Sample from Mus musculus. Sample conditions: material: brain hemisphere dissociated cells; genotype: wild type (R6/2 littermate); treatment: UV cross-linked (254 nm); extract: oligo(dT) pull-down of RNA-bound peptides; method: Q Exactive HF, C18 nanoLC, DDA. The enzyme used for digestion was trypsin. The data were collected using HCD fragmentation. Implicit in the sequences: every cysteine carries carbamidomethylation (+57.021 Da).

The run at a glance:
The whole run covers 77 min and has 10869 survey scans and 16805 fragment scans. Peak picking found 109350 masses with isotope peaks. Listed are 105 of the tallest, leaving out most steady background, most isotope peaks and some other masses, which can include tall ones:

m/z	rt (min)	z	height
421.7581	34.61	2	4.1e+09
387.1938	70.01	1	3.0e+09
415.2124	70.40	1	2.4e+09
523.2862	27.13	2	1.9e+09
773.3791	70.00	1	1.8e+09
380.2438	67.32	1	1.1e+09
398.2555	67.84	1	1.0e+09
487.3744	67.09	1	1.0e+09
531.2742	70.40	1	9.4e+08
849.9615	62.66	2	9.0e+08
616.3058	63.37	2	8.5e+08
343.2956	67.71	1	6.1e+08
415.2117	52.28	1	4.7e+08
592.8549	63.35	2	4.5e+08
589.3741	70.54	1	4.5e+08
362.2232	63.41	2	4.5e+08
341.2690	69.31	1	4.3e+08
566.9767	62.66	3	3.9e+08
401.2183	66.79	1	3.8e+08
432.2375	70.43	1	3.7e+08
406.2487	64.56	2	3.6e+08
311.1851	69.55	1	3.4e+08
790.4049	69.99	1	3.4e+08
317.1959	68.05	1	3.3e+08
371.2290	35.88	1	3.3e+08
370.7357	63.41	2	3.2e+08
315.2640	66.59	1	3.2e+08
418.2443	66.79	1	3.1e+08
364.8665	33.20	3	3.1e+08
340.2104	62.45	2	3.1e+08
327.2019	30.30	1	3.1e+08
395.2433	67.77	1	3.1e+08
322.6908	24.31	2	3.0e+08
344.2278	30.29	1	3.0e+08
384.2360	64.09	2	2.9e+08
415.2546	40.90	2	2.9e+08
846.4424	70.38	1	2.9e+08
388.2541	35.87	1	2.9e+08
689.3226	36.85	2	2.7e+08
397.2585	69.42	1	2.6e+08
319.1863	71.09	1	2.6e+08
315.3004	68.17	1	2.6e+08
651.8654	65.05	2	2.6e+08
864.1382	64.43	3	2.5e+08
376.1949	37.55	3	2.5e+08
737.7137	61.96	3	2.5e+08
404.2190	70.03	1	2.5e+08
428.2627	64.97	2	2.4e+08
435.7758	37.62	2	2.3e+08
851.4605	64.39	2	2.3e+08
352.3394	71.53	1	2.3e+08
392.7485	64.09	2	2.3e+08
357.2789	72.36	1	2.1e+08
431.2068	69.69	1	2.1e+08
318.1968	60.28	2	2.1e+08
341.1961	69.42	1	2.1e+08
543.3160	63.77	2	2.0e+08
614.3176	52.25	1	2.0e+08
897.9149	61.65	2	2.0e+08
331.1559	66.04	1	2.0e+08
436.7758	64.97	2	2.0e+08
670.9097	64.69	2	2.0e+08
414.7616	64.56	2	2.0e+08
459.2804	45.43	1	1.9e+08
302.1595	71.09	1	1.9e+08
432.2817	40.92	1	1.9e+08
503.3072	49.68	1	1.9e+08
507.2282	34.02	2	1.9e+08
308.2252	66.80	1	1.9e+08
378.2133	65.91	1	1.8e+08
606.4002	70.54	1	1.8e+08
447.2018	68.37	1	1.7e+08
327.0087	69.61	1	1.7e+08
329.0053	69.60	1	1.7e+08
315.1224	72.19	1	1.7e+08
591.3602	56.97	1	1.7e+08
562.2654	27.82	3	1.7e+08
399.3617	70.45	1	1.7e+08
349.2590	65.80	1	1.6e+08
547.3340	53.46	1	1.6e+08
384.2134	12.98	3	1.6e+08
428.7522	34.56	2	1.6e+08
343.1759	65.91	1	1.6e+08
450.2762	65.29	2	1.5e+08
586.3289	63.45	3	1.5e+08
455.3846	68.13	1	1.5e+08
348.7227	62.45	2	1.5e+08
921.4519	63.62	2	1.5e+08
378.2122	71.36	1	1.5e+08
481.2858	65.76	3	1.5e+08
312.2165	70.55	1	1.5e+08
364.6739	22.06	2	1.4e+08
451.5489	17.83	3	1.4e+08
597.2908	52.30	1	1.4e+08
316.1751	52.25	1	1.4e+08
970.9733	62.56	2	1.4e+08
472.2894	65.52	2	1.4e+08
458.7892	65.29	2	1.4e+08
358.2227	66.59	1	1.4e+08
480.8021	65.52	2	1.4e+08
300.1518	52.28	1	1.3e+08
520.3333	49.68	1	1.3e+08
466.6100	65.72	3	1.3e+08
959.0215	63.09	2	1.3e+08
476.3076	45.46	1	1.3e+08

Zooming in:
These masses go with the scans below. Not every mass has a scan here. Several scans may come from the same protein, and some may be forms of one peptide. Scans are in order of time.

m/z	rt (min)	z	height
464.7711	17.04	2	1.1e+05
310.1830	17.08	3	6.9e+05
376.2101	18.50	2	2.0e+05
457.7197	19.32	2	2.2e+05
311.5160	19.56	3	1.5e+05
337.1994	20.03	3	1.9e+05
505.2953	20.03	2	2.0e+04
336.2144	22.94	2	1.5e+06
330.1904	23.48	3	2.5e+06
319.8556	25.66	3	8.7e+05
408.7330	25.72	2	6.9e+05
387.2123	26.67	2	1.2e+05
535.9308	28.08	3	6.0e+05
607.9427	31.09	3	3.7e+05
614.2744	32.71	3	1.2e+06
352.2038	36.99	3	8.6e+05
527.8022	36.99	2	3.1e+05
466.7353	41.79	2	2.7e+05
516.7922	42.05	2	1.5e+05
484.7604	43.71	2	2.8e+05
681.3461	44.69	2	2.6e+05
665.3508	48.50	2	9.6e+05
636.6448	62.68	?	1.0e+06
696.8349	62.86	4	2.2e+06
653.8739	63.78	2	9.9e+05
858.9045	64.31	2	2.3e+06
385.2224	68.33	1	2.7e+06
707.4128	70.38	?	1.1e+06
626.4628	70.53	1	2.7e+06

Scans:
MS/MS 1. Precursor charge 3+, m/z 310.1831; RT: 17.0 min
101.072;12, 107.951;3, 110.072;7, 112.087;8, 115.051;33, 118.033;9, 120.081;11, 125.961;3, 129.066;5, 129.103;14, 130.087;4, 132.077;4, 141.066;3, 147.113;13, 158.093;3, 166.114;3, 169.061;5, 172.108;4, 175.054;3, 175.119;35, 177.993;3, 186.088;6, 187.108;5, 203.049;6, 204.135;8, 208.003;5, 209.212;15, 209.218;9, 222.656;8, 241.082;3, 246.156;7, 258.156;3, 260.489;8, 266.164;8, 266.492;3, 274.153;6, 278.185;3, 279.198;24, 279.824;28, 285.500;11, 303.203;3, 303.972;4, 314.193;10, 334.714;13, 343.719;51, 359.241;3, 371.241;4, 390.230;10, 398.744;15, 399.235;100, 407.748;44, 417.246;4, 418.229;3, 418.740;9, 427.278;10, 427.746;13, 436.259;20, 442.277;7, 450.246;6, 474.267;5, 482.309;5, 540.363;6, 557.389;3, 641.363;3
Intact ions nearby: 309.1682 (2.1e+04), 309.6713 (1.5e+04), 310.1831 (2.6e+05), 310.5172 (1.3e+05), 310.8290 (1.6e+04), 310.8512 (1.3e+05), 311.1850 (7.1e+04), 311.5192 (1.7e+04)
Proposed peptide: GGQELIRR (prob. 99%)
Peak assignments:
399.235 y6-NH3²⁺
343.719 y5²⁺
407.748 y6²⁺
175.119 y1
115.051 b2
279.198 y4²⁺
436.259 y7²⁺
398.744 y6-H2O²⁺
427.746 y7-NH3²⁺
334.714 y5-H2O²⁺
101.072 imm. Q
427.278 y3-NH3
314.193 y2-NH3
112.087 imm. R-NH3
222.656 y3²⁺
186.088 internal GQ
540.363 y4-NH3
557.389 y4
166.114 y2²⁺
158.093 y1-NH3
Probable second peptide in the scan: TRLAADVGK [z=3] - y1 147.113, y2 204.135, b2 258.156, y3 303.203, b3 371.241, y4 418.229, b4 442.277

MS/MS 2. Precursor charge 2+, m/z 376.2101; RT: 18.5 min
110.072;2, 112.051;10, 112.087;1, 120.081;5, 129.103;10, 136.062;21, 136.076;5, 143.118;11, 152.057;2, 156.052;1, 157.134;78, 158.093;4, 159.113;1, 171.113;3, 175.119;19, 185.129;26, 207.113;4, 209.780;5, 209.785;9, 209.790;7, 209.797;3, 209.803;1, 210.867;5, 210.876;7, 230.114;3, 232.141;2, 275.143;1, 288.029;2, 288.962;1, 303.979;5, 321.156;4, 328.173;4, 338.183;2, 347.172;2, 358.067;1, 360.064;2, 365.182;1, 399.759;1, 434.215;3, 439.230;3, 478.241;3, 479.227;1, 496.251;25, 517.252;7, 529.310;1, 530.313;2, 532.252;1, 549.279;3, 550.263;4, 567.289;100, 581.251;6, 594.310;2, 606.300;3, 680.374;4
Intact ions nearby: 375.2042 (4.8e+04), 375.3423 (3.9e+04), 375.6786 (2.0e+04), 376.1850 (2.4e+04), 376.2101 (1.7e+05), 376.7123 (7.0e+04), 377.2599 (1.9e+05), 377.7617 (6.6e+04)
Proposed peptide: ALAGTYR (prob. 99%)
Peak assignments:
567.289 y5
157.134 a2
185.129 b2
496.251 y4
175.119 y1
136.076 imm. Y
321.156 y2-NH3
550.263 y5-NH3
158.093 y1-NH3
680.374 y6
549.279 y5-H2O
439.230 y3
478.241 y4-H2O
230.114 internal AGT
338.183 y2
112.087 imm. R-NH3
275.143 y5-H2O²⁺
479.227 y4-NH3

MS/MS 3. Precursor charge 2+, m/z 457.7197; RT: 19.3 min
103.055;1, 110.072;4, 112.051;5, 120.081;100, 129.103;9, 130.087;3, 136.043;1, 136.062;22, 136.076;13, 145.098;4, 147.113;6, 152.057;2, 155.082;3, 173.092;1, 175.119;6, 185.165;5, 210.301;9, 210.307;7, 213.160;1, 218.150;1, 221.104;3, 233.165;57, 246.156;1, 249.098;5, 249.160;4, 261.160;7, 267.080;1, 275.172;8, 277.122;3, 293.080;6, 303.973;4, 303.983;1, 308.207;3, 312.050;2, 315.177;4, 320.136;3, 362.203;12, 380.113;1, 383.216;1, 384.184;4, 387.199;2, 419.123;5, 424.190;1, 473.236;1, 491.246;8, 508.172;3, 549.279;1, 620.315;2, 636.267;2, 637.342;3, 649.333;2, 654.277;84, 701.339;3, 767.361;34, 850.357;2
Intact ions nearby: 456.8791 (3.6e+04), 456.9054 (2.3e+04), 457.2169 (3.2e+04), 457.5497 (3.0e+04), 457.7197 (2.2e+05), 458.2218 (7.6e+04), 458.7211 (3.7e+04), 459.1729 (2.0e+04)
Proposed peptide: FIM[Dioxidation]ESGAK (prob. 90%)
Peak assignments:
120.081 imm. F
654.277 y6
233.165 a2
767.361 y7
362.203 y4
129.103 y1-H2O
491.246 y5
275.172 y3
261.160 b2
147.113 y1
293.080 internal M[Dioxidation]E
384.184 y7²⁺
130.087 y1-NH3
277.122 internal IM[Dioxidation]
636.267 y6-H2O
218.150 y2
380.113 internal M[Dioxidation]ES
424.190 b3
173.092 y4-NH3²⁺
473.236 y5-H2O

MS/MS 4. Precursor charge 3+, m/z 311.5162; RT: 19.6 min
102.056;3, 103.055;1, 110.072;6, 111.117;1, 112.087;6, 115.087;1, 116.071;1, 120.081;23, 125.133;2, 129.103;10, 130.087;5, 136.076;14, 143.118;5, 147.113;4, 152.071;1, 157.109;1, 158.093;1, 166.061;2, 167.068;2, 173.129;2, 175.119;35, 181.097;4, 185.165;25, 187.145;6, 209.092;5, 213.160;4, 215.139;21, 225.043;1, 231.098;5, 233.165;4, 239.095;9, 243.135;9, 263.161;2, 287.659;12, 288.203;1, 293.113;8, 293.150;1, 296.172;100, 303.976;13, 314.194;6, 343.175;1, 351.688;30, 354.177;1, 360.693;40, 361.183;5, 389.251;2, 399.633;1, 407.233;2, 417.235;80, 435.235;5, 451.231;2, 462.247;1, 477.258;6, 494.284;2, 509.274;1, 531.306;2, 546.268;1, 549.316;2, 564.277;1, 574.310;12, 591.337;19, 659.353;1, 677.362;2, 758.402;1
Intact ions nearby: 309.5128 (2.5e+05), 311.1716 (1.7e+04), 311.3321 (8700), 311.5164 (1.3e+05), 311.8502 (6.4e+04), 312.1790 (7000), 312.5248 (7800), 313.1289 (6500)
Proposed peptide: VIEPYRR (prob. 99%)
Peak assignments:
296.172 y4²⁺
417.235 y6²⁺
360.693 y5²⁺
175.119 y1
351.688 y5-H2O²⁺
185.165 a2
215.139 internal IE-CO
591.337 y4
136.076 imm. Y
574.310 y4-NH3
287.659 y4-NH3²⁺
243.135 internal IE
477.258 y3-NH3
112.087 imm. R-NH3
314.194 y2-NH3
213.160 b2
102.056 imm. E
494.284 y3
158.093 y1-NH3
157.109 y1-H2O
546.268 internal EPYR

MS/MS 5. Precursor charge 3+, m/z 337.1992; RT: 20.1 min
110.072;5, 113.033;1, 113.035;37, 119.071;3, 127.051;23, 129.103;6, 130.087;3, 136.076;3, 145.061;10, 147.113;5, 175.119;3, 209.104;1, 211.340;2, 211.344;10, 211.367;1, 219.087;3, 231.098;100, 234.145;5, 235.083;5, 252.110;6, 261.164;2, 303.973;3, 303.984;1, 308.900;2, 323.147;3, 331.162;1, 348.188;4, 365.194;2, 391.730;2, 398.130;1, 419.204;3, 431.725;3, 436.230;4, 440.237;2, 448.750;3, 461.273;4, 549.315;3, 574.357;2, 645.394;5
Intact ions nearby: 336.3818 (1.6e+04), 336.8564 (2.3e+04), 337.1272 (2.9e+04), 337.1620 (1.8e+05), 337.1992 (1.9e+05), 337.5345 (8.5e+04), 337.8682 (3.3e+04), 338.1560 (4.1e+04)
Proposed peptide: INHALLNSK (prob. 99%)
Peak assignments:
129.103 y1-H2O
645.394 y6
110.072 imm. H
147.113 y1
234.145 y2
348.188 y3
461.273 y4
436.230 b4
448.750 y8²⁺
130.087 y1-NH3
549.315 b5
419.204 b4-NH3
574.357 y5
365.194 b3
391.730 y7²⁺
440.237 y8-NH3²⁺
331.162 y3-NH3

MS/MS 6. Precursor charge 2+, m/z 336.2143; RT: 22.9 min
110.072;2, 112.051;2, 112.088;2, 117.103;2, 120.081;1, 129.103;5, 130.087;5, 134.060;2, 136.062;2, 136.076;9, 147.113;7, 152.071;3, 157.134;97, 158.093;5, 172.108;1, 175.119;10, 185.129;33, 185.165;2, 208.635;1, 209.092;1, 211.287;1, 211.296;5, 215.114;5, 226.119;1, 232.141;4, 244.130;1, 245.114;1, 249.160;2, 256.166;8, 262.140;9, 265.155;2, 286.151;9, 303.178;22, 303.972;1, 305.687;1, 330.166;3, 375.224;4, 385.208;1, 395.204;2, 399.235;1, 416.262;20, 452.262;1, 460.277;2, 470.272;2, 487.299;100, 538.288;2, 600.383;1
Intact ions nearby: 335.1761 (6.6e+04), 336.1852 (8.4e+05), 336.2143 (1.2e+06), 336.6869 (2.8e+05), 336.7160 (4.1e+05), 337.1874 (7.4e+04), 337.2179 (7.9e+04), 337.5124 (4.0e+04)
Proposed peptide: AIAIAGR (prob. 95%)
Peak assignments:
487.299 y5
157.134 a2
185.129 b2
303.178 y3
416.262 y4
175.119 y1
286.151 y3-NH3
256.166 b3
215.114 y2-NH3
158.093 y1-NH3
232.141 y2
470.272 y5-NH3
112.088 imm. R-NH3
600.383 y6
399.235 y4-NH3
208.635 y4²⁺

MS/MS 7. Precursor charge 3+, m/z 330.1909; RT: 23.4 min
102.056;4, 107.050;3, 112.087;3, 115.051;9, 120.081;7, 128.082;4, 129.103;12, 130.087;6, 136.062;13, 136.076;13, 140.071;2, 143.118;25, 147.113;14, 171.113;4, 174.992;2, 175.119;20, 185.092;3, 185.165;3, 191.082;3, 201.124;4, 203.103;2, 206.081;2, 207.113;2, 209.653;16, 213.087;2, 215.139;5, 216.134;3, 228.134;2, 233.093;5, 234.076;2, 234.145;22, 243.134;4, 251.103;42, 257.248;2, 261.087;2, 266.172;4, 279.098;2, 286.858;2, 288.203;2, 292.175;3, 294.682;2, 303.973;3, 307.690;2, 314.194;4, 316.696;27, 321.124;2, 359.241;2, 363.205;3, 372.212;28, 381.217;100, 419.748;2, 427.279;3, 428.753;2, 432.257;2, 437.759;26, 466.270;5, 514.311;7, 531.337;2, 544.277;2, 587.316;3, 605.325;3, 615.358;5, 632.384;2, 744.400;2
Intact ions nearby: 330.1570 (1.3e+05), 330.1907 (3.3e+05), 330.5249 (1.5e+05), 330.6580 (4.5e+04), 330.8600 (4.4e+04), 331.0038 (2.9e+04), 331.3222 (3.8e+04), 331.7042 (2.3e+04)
Proposed peptide: GGLETSLRR (prob. 99%)
Peak assignments:
381.217 y6²⁺
372.212 y6-H2O²⁺
316.696 y5²⁺
437.759 y7²⁺
143.118 internal GL-CO
175.119 y1
115.051 b2
514.311 y4-NH3
466.270 y8²⁺
615.358 y5-NH3
215.139 internal LE-CO
171.113 internal GL
102.056 imm. E
201.124 internal SL
266.172 y4²⁺
314.194 y2-NH3
243.134 internal LE
112.087 imm. R-NH3
292.175 y7³⁺
427.279 y3-NH3
228.134 b3
307.690 y5-H2O²⁺
632.384 y5
744.400 y6-NH3
428.753 y7-H2O²⁺
531.337 y4

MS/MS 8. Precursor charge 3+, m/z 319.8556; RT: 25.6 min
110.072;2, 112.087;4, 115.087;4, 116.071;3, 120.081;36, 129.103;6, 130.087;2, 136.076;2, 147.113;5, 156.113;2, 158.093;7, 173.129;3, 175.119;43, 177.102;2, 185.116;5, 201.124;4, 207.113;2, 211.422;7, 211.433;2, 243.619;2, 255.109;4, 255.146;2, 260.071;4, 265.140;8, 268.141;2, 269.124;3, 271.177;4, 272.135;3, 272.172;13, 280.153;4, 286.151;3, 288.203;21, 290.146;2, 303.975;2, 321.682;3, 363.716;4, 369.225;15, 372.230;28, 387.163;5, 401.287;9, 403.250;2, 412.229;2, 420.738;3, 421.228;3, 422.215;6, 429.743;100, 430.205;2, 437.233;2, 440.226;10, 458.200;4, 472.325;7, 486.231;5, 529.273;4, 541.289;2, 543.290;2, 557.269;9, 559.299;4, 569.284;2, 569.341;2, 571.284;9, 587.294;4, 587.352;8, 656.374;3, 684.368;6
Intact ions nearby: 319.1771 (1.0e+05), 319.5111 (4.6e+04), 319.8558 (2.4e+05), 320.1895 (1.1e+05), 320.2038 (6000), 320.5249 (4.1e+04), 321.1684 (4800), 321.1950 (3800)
Proposed peptide: ERAEALIR (prob. 75%); or KENNALLR (prob. 10%)
Peak assignments (first sequence):
175.119 y1
288.203 y2
557.269 b5
401.287 y3
158.093 y1-NH3
472.325 y4
486.231 b4
529.273 a5
271.177 y2-NH3
112.087 imm. R-NH3
269.124 b2-NH3
286.151 b2
243.619 b4²⁺
268.141 b2-H2O

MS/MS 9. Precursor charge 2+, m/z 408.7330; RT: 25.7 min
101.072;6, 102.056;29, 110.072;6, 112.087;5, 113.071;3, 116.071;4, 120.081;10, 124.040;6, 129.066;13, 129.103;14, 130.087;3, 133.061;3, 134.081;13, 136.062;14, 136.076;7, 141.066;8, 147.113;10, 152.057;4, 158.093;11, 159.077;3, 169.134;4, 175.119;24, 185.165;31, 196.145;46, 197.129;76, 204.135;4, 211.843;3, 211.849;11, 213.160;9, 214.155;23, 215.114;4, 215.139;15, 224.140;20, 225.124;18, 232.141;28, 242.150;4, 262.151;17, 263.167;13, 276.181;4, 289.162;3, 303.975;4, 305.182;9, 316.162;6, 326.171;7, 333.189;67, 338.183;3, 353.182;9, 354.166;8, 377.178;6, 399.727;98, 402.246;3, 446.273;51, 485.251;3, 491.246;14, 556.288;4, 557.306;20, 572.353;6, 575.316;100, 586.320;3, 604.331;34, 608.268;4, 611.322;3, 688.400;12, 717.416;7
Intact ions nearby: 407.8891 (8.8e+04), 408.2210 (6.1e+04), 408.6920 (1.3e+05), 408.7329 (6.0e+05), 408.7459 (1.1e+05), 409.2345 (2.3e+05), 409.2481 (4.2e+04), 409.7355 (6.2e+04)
Proposed peptide: QLEITGR (prob. 99%)
Peak assignments:
575.316 y5
399.727 parent-H2O²⁺
197.129 internal IT-H2O
333.189 y3
446.273 y4
102.056 imm. E
232.141 y2
175.119 y1
214.155 a2
557.306 y5-H2O
224.140 b2-H2O
225.124 b2-NH3
215.139 internal IT
688.400 y6
158.093 y1-NH3
353.182 b3-H2O
354.166 b3-NH3
141.066 internal TG-H2O
316.162 y3-NH3
101.072 a1
112.087 imm. R-NH3
242.150 b2
215.114 y2-NH3
159.077 internal TG

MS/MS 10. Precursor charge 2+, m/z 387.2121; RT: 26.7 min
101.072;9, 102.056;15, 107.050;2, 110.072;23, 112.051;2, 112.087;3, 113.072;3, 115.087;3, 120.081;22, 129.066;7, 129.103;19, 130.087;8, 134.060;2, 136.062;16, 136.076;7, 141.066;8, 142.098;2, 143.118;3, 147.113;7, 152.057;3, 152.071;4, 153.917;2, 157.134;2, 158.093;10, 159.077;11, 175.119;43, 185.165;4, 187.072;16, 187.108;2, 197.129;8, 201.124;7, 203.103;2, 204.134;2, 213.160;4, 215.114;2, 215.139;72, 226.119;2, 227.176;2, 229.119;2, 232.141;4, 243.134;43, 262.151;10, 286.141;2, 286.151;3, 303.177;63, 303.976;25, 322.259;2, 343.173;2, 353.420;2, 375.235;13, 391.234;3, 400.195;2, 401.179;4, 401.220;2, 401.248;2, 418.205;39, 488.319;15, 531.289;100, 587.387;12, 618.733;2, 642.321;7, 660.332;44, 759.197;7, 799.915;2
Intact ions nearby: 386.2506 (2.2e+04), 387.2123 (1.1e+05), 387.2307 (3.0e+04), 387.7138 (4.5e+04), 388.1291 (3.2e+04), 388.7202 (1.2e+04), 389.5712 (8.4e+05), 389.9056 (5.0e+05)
Proposed peptide: LELDAGR (prob. 99%)
Peak assignments:
531.289 y5
215.139 a2
303.177 y3
660.332 y6
243.134 b2
175.119 y1
418.205 y4
102.056 imm. E
158.093 y1-NH3
101.072 internal AG-CO
129.066 internal AG
642.321 y6-H2O
201.124 internal LD-CO
232.141 y2
401.179 y4-NH3
286.151 y3-NH3
112.087 imm. R-NH3
229.119 internal LD
400.195 y4-H2O
215.114 y2-NH3
Probable second peptide in the scan: GEVLISR [z=2] - b2 187.072, y2 262.151, b3 286.141, y3 375.235, y4 488.319, y5 587.387

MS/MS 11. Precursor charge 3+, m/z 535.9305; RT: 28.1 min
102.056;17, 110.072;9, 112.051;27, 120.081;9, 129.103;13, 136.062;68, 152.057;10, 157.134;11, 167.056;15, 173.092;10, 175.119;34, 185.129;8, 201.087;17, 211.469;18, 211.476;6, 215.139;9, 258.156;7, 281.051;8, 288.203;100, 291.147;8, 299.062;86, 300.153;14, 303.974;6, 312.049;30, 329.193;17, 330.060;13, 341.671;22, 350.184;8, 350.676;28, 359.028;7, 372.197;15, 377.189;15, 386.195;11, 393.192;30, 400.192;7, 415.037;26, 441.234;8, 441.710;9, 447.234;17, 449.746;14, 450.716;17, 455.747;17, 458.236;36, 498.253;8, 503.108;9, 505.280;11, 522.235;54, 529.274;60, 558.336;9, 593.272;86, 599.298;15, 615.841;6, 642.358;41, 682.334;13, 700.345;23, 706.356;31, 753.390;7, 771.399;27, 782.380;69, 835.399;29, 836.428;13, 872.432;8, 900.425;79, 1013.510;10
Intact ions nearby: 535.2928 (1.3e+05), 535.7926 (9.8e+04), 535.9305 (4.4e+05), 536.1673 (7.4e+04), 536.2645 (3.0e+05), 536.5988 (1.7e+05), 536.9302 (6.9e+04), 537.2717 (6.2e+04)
Proposed peptide: TPRPM[Oxidation]TAELAEAM[Oxidation]R (prob. 99%)
Peak assignments:
593.272 y5
900.425 b8
529.274 y5-CH4SO
522.235 y4
642.358 y6-CH4SO
458.236 y4-CH4SO
175.119 y1
706.356 y6
393.192 y3
835.399 y7
350.676 b6²⁺
771.399 y7-CH4SO
700.345 b6
341.671 b6-H2O²⁺
450.716 b8²⁺
102.056 imm. E
329.193 y3-CH4SO
377.189 b7-H2O²⁺
599.298 b5
300.153 b5²⁺
682.334 b6-H2O
836.428 b8-CH4SO
386.195 b7²⁺
1013.510 b9
441.710 b8-H2O²⁺
291.147 b5-H2O²⁺
872.432 a8
498.253 b9-H2O²⁺
258.156 y2-CH4SO

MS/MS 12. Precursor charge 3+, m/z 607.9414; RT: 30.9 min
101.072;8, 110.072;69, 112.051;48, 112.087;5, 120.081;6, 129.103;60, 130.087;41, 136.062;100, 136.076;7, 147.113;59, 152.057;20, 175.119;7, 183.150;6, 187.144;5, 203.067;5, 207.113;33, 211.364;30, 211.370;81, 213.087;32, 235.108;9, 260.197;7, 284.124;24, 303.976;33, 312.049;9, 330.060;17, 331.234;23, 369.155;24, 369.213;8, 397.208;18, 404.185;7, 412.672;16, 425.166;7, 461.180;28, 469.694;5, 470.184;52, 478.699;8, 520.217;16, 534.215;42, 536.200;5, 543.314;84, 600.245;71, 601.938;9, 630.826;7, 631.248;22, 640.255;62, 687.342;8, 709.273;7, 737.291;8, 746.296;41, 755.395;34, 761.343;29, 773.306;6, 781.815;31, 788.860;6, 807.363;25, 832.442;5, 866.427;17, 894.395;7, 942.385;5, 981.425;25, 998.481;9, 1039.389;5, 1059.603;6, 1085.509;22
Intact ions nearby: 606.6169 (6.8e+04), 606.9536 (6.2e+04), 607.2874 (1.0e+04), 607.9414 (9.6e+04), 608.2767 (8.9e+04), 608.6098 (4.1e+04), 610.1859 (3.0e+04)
Proposed peptide: M[Oxidation]NGALD[Dehydrated]HSDQPDPDAIK (prob. 75%)
Peak assignments:
543.314 y5
600.245 b6
110.072 imm. H
640.255 b12²⁺
129.103 y1-H2O
147.113 y1
470.184 b9²⁺
534.215 b10²⁺
130.087 y1-NH3
746.296 b14²⁺
755.395 y7
213.087 internal PD
781.815 b15²⁺
461.180 b9-H2O²⁺
284.124 internal PDA
369.155 b7²⁺
331.234 y3
631.248 b12-H2O²⁺
1085.509 y10
397.208 internal PDAI
866.427 y8-NH3
412.672 b8²⁺
601.938 parent-H2O³⁺
998.481 y9
101.072 imm. Q
260.197 y2
425.166 internal PDPD
773.306 b15-NH3²⁺
203.067 internal SD

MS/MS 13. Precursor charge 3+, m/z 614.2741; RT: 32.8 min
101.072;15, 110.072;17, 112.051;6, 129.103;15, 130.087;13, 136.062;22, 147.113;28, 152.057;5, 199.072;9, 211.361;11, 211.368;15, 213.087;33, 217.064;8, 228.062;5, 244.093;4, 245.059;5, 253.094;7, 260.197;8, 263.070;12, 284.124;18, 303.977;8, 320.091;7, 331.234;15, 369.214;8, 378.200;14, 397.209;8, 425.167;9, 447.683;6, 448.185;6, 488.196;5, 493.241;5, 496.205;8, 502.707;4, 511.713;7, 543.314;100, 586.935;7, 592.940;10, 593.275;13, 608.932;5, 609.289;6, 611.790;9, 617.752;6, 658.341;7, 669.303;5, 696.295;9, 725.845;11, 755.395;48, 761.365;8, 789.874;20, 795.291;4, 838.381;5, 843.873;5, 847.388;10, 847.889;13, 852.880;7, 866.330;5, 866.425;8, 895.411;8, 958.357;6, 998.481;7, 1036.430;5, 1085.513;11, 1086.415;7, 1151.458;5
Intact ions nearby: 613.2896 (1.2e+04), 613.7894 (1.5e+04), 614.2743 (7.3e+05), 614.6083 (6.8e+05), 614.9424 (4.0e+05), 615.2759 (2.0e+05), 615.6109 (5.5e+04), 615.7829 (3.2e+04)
Proposed peptide: M[Oxidation]N[Deamidated]GALDHSDQPDPDAIK (prob. 99%)
Peak assignments:
543.314 y5
755.395 y7
213.087 internal PD
147.113 y1
789.874 y15²⁺
284.124 internal PDA
110.072 imm. H
101.072 imm. Q
129.103 y1-H2O
331.234 y3
378.200 y7²⁺
847.889 y16²⁺ iso1
130.087 y1-NH3
593.275 parent-CH4SO³⁺ iso1
263.070 b2
725.845 y13²⁺
1085.513 y10
592.940 parent-CH4SO³⁺
847.388 y16²⁺
425.167 internal PDPD
199.072 b2-CH4SO
611.790 y11²⁺
761.365 y14²⁺
397.209 internal PDAI
496.205 internal PDPDA
260.197 y2
866.425 y8-NH3
998.481 y9
658.341 y6
1086.415 b10
320.091 b3
253.094 internal DH
958.357 b9
609.289 internal PDPDAI
669.303 y12²⁺
838.381 y16-H2O²⁺
245.059 b2-H2O
244.093 internal DQ

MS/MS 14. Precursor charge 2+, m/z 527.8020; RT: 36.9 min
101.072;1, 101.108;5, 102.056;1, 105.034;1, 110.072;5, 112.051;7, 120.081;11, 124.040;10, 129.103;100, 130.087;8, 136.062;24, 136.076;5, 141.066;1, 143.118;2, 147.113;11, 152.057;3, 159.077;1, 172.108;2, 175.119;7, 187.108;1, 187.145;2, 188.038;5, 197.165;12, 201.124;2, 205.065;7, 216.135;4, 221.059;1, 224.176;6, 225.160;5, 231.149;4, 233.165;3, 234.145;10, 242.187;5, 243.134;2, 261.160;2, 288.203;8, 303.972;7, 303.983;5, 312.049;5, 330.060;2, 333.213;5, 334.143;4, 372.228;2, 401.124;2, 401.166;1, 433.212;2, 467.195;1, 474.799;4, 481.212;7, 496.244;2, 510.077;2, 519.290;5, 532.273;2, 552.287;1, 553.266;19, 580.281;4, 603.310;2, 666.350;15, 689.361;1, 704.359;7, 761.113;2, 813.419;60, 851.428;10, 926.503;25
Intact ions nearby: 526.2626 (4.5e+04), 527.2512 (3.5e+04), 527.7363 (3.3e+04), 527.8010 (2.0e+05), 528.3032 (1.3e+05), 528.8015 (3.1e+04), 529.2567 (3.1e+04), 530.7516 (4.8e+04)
Proposed peptide: KLFIGM[Dioxidation]VSK (prob. 90%)
Peak assignments:
129.103 y1-H2O
813.419 y7
926.503 y8
553.266 y5
666.350 y6
147.113 y1
120.081 imm. F
234.145 y2
130.087 y1-NH3
481.212 internal FIGM[Dioxidation]
224.176 b2-H2O
101.108 a1
242.187 b2
333.213 y3
519.290 parent-NH3²⁺
225.160 b2-NH3
216.135 y2-H2O
334.143 internal IGM[Dioxidation]
233.165 internal LF-CO
261.160 internal LF
496.244 y4
433.212 internal IGM[Dioxidation]V
372.228 b3-NH3
221.059 internal GM[Dioxidation]
187.108 internal VS

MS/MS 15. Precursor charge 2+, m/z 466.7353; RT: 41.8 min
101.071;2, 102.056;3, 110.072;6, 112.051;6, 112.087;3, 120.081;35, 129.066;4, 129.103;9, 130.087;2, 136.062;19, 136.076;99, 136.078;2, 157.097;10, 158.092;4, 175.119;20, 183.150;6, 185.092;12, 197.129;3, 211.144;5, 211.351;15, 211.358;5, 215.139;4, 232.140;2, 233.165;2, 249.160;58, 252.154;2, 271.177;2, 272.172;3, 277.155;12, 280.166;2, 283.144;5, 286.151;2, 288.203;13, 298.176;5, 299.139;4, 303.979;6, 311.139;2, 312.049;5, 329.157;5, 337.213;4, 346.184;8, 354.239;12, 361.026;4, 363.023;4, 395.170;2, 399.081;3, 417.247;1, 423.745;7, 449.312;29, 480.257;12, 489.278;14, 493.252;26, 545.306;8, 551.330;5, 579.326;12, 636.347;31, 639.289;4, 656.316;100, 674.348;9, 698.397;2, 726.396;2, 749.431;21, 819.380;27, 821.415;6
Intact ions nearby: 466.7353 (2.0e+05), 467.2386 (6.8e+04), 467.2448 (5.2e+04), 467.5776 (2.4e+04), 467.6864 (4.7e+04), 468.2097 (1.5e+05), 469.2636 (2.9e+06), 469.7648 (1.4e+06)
Proposed peptide: LYYFNGR (prob. 99%)
Peak assignments:
656.316 y5
136.076 imm. Y
249.160 a2
120.081 imm. F
819.380 y6
493.252 y4
175.119 y1
277.155 b2
346.184 y3
329.157 y3-NH3
283.144 internal YF-CO
158.092 y1-NH3
639.289 y5-NH3
112.087 imm. R-NH3
232.140 y2
311.139 internal YF

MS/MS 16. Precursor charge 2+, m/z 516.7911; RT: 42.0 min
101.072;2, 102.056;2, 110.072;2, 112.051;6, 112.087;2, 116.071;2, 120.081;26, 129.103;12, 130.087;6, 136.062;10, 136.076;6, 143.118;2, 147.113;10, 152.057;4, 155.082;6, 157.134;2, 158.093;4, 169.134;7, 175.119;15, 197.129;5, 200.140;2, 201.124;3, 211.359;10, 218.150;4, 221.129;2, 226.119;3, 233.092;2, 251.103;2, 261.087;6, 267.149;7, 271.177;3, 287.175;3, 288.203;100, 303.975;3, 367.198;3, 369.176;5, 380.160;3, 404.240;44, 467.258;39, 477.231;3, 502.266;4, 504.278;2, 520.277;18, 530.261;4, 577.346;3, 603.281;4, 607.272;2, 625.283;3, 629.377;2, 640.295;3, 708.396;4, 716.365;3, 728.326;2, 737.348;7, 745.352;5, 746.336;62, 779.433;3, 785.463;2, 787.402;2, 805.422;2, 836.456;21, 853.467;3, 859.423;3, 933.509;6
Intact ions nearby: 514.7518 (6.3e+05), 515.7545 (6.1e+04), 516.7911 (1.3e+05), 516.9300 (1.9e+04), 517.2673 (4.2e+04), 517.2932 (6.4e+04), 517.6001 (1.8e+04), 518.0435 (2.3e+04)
Proposed peptide: VPGATM[Dioxidation]LLAK (prob. 90%)
Peak assignments:
467.258 y9²⁺
836.456 y8
129.103 y1-H2O
147.113 y1
169.134 a2
933.509 y9
130.087 y1-NH3
197.129 b2
218.150 y2
708.396 y6
779.433 y7
201.124 y2-NH3
200.140 y2-H2O

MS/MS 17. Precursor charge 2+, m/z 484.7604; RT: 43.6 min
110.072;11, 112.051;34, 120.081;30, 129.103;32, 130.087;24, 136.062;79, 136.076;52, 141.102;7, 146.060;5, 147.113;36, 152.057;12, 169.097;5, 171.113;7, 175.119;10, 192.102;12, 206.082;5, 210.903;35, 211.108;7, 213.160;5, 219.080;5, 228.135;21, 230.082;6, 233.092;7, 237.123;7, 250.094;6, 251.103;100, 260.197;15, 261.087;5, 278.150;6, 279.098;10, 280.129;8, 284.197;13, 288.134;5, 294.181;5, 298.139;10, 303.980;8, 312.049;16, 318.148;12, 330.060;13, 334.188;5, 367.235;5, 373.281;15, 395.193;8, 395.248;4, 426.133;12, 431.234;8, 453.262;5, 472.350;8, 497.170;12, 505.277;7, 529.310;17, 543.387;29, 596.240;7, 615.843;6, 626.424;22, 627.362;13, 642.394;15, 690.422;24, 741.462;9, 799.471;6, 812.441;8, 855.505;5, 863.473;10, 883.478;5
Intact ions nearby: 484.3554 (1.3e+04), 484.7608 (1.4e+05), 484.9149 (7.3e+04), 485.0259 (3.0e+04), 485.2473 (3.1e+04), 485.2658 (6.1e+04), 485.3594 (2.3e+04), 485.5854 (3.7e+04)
Proposed peptide: DYM[Oxidation]AVLIK (prob. 99%)
Peak assignments:
251.103 a2
136.076 imm. Y
147.113 y1
129.103 y1-H2O
543.387 y5
690.422 y6
130.087 y1-NH3
626.424 y6-CH4SO
373.281 y3
260.197 y2
284.197 internal AVL
426.133 b3
318.148 internal M[Oxidation]AV
497.170 b4
279.098 b2
472.350 y4
431.234 internal M[Oxidation]AVL
596.240 b5
261.087 b2-H2O

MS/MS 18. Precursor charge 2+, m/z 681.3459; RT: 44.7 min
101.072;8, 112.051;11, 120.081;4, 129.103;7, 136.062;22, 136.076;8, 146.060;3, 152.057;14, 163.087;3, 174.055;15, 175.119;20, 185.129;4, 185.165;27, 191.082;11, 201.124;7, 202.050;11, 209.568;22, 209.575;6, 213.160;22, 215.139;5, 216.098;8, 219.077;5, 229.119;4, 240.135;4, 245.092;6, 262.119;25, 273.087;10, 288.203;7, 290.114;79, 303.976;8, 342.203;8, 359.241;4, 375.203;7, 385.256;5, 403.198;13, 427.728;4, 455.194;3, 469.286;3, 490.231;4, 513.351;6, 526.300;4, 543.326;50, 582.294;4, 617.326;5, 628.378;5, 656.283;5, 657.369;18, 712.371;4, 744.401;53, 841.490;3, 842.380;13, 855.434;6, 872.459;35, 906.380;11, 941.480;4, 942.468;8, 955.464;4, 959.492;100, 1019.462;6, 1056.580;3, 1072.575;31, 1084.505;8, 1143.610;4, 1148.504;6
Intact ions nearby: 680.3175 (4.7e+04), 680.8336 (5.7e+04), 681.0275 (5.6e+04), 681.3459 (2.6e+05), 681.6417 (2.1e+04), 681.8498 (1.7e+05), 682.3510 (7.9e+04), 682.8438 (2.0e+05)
Proposed peptide: W[Dioxidation]ALSQSNPSALR (prob. 90%)
Peak assignments:
959.492 y9
290.114 b2
744.401 y7
543.326 y5
872.459 y8
1072.575 y10
262.119 a2
175.119 y1
657.369 y6
403.198 b3
191.082 a1
216.098 internal SQ
101.072 imm. Q
942.468 y9-NH3
201.124 internal LS
288.203 y2
375.203 a3
855.434 y8-NH3
941.480 y9-H2O
1143.610 y11
185.129 internal AL
526.300 y5-NH3
427.728 y8-H2O²⁺
490.231 b4
359.241 y3

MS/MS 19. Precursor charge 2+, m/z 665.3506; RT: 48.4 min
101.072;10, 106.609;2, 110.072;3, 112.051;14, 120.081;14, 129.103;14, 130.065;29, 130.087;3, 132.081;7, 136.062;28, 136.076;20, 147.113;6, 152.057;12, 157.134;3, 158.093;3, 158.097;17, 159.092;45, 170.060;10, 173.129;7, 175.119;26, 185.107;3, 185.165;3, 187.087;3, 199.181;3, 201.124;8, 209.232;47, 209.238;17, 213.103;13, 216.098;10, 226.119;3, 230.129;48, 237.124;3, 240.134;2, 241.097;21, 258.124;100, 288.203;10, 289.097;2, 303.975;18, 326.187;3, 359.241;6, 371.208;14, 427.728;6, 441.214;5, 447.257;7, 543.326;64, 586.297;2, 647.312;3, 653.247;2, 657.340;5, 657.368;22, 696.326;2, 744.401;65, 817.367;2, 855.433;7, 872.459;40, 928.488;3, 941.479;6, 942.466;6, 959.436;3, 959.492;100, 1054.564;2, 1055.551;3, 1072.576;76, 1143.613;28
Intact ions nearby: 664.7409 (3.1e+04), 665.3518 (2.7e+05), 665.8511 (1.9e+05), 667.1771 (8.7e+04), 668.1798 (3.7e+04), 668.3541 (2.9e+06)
Relative to scan 18, the neutral mass is about 31.99 Da lighter. Recurring here: that scan's y3, y5, y6, y7, y8, y9, y10 and y11. Moved by the same mass: scan 18's b2 to 258.124, b3 to 371.208.
Proposed peptide: WALSQSNPSALR (prob. 99%)
Peak assignments:
258.124 b2
959.492 y9
1072.576 y10
744.401 y7
543.326 y5
230.129 a2
159.092 imm. W
872.459 y8
1143.613 y11
175.119 y1
657.368 y6
371.208 b3
101.072 imm. Q
216.098 internal SQ
288.203 y2
201.124 internal LS
855.433 y8-NH3
173.129 internal LS-CO
427.728 y8-H2O²⁺
941.479 y9-H2O
942.466 y9-NH3
359.241 y3
1055.551 y10-NH3
158.093 y1-NH3
586.297 b5
1054.564 y10-H2O

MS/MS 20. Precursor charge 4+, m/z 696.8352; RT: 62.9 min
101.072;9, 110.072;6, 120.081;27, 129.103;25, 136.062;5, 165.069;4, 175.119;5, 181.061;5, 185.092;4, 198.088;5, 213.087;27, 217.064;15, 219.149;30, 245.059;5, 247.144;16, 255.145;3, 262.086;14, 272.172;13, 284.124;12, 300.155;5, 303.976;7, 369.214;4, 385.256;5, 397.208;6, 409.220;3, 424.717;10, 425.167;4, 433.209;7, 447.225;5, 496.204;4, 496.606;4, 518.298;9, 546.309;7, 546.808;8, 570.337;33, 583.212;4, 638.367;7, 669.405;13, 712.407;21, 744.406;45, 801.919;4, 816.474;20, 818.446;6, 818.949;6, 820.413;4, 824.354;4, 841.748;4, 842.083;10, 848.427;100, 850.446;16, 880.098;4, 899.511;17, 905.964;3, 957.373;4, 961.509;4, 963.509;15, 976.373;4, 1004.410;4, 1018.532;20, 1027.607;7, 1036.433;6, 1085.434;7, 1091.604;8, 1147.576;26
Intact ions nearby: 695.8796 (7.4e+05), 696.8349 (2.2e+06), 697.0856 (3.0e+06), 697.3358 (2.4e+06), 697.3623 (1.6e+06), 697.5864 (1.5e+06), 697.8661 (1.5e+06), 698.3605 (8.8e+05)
Proposed peptide: M[Oxidation]NGALDHSDQPDPDAIKM[Oxidation]FVGQIPR (prob. 99%)
Peak assignments:
744.406 y13²⁺
570.337 y5
120.081 imm. F
712.407 y13-CH4SO²⁺
816.474 y7
899.511 y8-CH4SO
850.446 y15²⁺
963.509 y8
262.086 b2
669.405 y6
272.172 y2
284.124 internal PDA
842.083 y23³⁺ iso1
101.072 imm. Q
546.808 y9²⁺ iso1
1091.604 y9
546.309 y9²⁺
1027.607 y9-CH4SO
1085.434 b10
638.367 y11²⁺
818.949 y15-CH4SO²⁺ iso1
397.208 internal PDAI
818.446 y15-CH4SO²⁺
110.072 imm. H
300.155 internal ALD
245.059 b2-NH3
198.088 b2-CH4SO
385.256 y3
175.119 y1
425.167 internal PDPD
496.606 y13³⁺
841.748 y23³⁺
957.373 b9
496.204 internal PDPDA
801.919 y14²⁺
255.145 y2-NH3
905.964 y16-NH3²⁺

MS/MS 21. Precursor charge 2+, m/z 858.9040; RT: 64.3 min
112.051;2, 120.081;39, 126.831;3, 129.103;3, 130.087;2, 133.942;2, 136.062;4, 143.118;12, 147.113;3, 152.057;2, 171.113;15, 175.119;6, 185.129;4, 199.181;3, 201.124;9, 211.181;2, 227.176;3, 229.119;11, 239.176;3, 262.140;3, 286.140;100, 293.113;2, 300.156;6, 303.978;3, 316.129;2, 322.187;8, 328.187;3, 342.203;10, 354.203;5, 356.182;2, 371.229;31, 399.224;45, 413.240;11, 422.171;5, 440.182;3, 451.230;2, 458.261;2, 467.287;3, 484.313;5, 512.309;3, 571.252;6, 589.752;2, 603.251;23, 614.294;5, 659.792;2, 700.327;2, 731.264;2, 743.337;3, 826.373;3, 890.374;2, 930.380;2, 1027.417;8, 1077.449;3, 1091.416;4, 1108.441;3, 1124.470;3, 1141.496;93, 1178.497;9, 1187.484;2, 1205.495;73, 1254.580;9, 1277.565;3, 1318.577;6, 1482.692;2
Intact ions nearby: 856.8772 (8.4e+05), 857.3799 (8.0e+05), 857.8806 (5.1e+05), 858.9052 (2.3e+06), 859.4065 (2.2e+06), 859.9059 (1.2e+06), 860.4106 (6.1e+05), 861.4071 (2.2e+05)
Proposed peptide: AVDLIPW[Dioxidation]M[Oxidation]EYEFR (prob. 90%)
Peak assignments:
286.140 b3
1141.496 y8-CH4SO
1205.495 y8
399.224 b4
120.081 imm. F
371.229 a4
603.251 y8²⁺
171.113 b2
143.118 a2
229.119 internal DL
342.203 internal DLI
1254.580 y9-CH4SO
201.124 internal DL-CO
322.187 y2
175.119 y1
571.252 y8-CH4SO²⁺
1318.577 y9
614.294 y4
422.171 internal YEF-H2O
484.313 a5
1091.416 y7-NH3
328.187 internal VDL
199.181 internal LI-CO
743.337 y5
512.309 b5
440.182 internal YEF
227.176 internal LI
826.373 y6-CH4SO
1108.441 y7
316.129 internal PW[Dioxidation]
1482.692 y11-CH4SO
293.113 internal EY
890.374 y6
659.792 y9²⁺
1187.484 y8-H2O
451.230 y3

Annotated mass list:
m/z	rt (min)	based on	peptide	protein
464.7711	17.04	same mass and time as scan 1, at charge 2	GGQELIRR	Icam5
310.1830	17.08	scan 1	GGQELIRR	Icam5
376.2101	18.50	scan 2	ALAGTYR	Icam5
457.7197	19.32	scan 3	FIM[Dioxidation]ESGAK	Rps3
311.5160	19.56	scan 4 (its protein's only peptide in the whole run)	VIEPYRR	Prune2 (rests on one peptide)
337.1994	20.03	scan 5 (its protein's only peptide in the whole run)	INHALLNSK	Myo9a (rests on one peptide)
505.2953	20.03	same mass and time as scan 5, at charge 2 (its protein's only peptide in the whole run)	INHALLNSK	Myo9a (rests on one peptide)
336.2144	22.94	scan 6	AIAIAGR	Crmp1 (or a close relative)
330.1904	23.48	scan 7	GGLETSLRR	Icam5 (or a close relative)
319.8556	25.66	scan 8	ERAEALIR (uncertain)	-
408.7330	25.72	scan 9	QLEITGR	Stx1b (or a close relative)
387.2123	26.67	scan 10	LELDAGR	Nrxn1
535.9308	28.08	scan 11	TPRPM[Oxidation]TAELAEAM[Oxidation]R	Cntnap1
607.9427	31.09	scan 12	M[Oxidation]NGALD[Dehydrated]HSDQPDPDAIK (uncertain)	Celf2, if the peptide is right
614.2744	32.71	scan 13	M[Oxidation]N[Deamidated]GALDHSDQPDPDAIK	Celf2
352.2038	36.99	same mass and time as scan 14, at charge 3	KLFIGM[Dioxidation]VSK	Celf2
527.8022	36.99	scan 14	KLFIGM[Dioxidation]VSK	Celf2
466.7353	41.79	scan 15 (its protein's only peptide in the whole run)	LYYFNGR	Gsta4 (rests on one peptide)
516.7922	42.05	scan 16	VPGATM[Dioxidation]LLAK	Aldh6a1
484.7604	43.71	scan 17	DYM[Oxidation]AVLIK	Cntnap1
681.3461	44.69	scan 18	W[Dioxidation]ALSQSNPSALR	Vcp
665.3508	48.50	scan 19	WALSQSNPSALR	Vcp
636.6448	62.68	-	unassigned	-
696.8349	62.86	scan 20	M[Oxidation]NGALDHSDQPDPDAIKM[Oxidation]FVGQIPR	Celf2
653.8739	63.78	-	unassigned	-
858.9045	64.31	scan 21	AVDLIPW[Dioxidation]M[Oxidation]EYEFR	Cntn1
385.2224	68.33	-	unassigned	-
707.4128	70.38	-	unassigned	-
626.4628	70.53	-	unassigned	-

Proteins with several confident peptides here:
- Scans 1, 2 and 7: 3 peptides of Intercellular adhesion molecule 5 (Icam5, Q60625). These scans cover residues 65-73, 160-167 and 463-469 of its 917 residues. 1 of the peptides could also come from a close relative.
- Scans 11 and 17: 2 peptides of Contactin-associated protein 1 (Cntnap1, O54991). These scans cover residues 1107-1114 and 1228-1241 of its 1385 residues.
- Scans 13, 14 and 20: 3 peptides of CUGBP Elav-like family member 2 (Celf2, Q9Z0H4). These scans cover residues 25-49 and 133-141 of its 508 residues. Scan 12 may belong here too.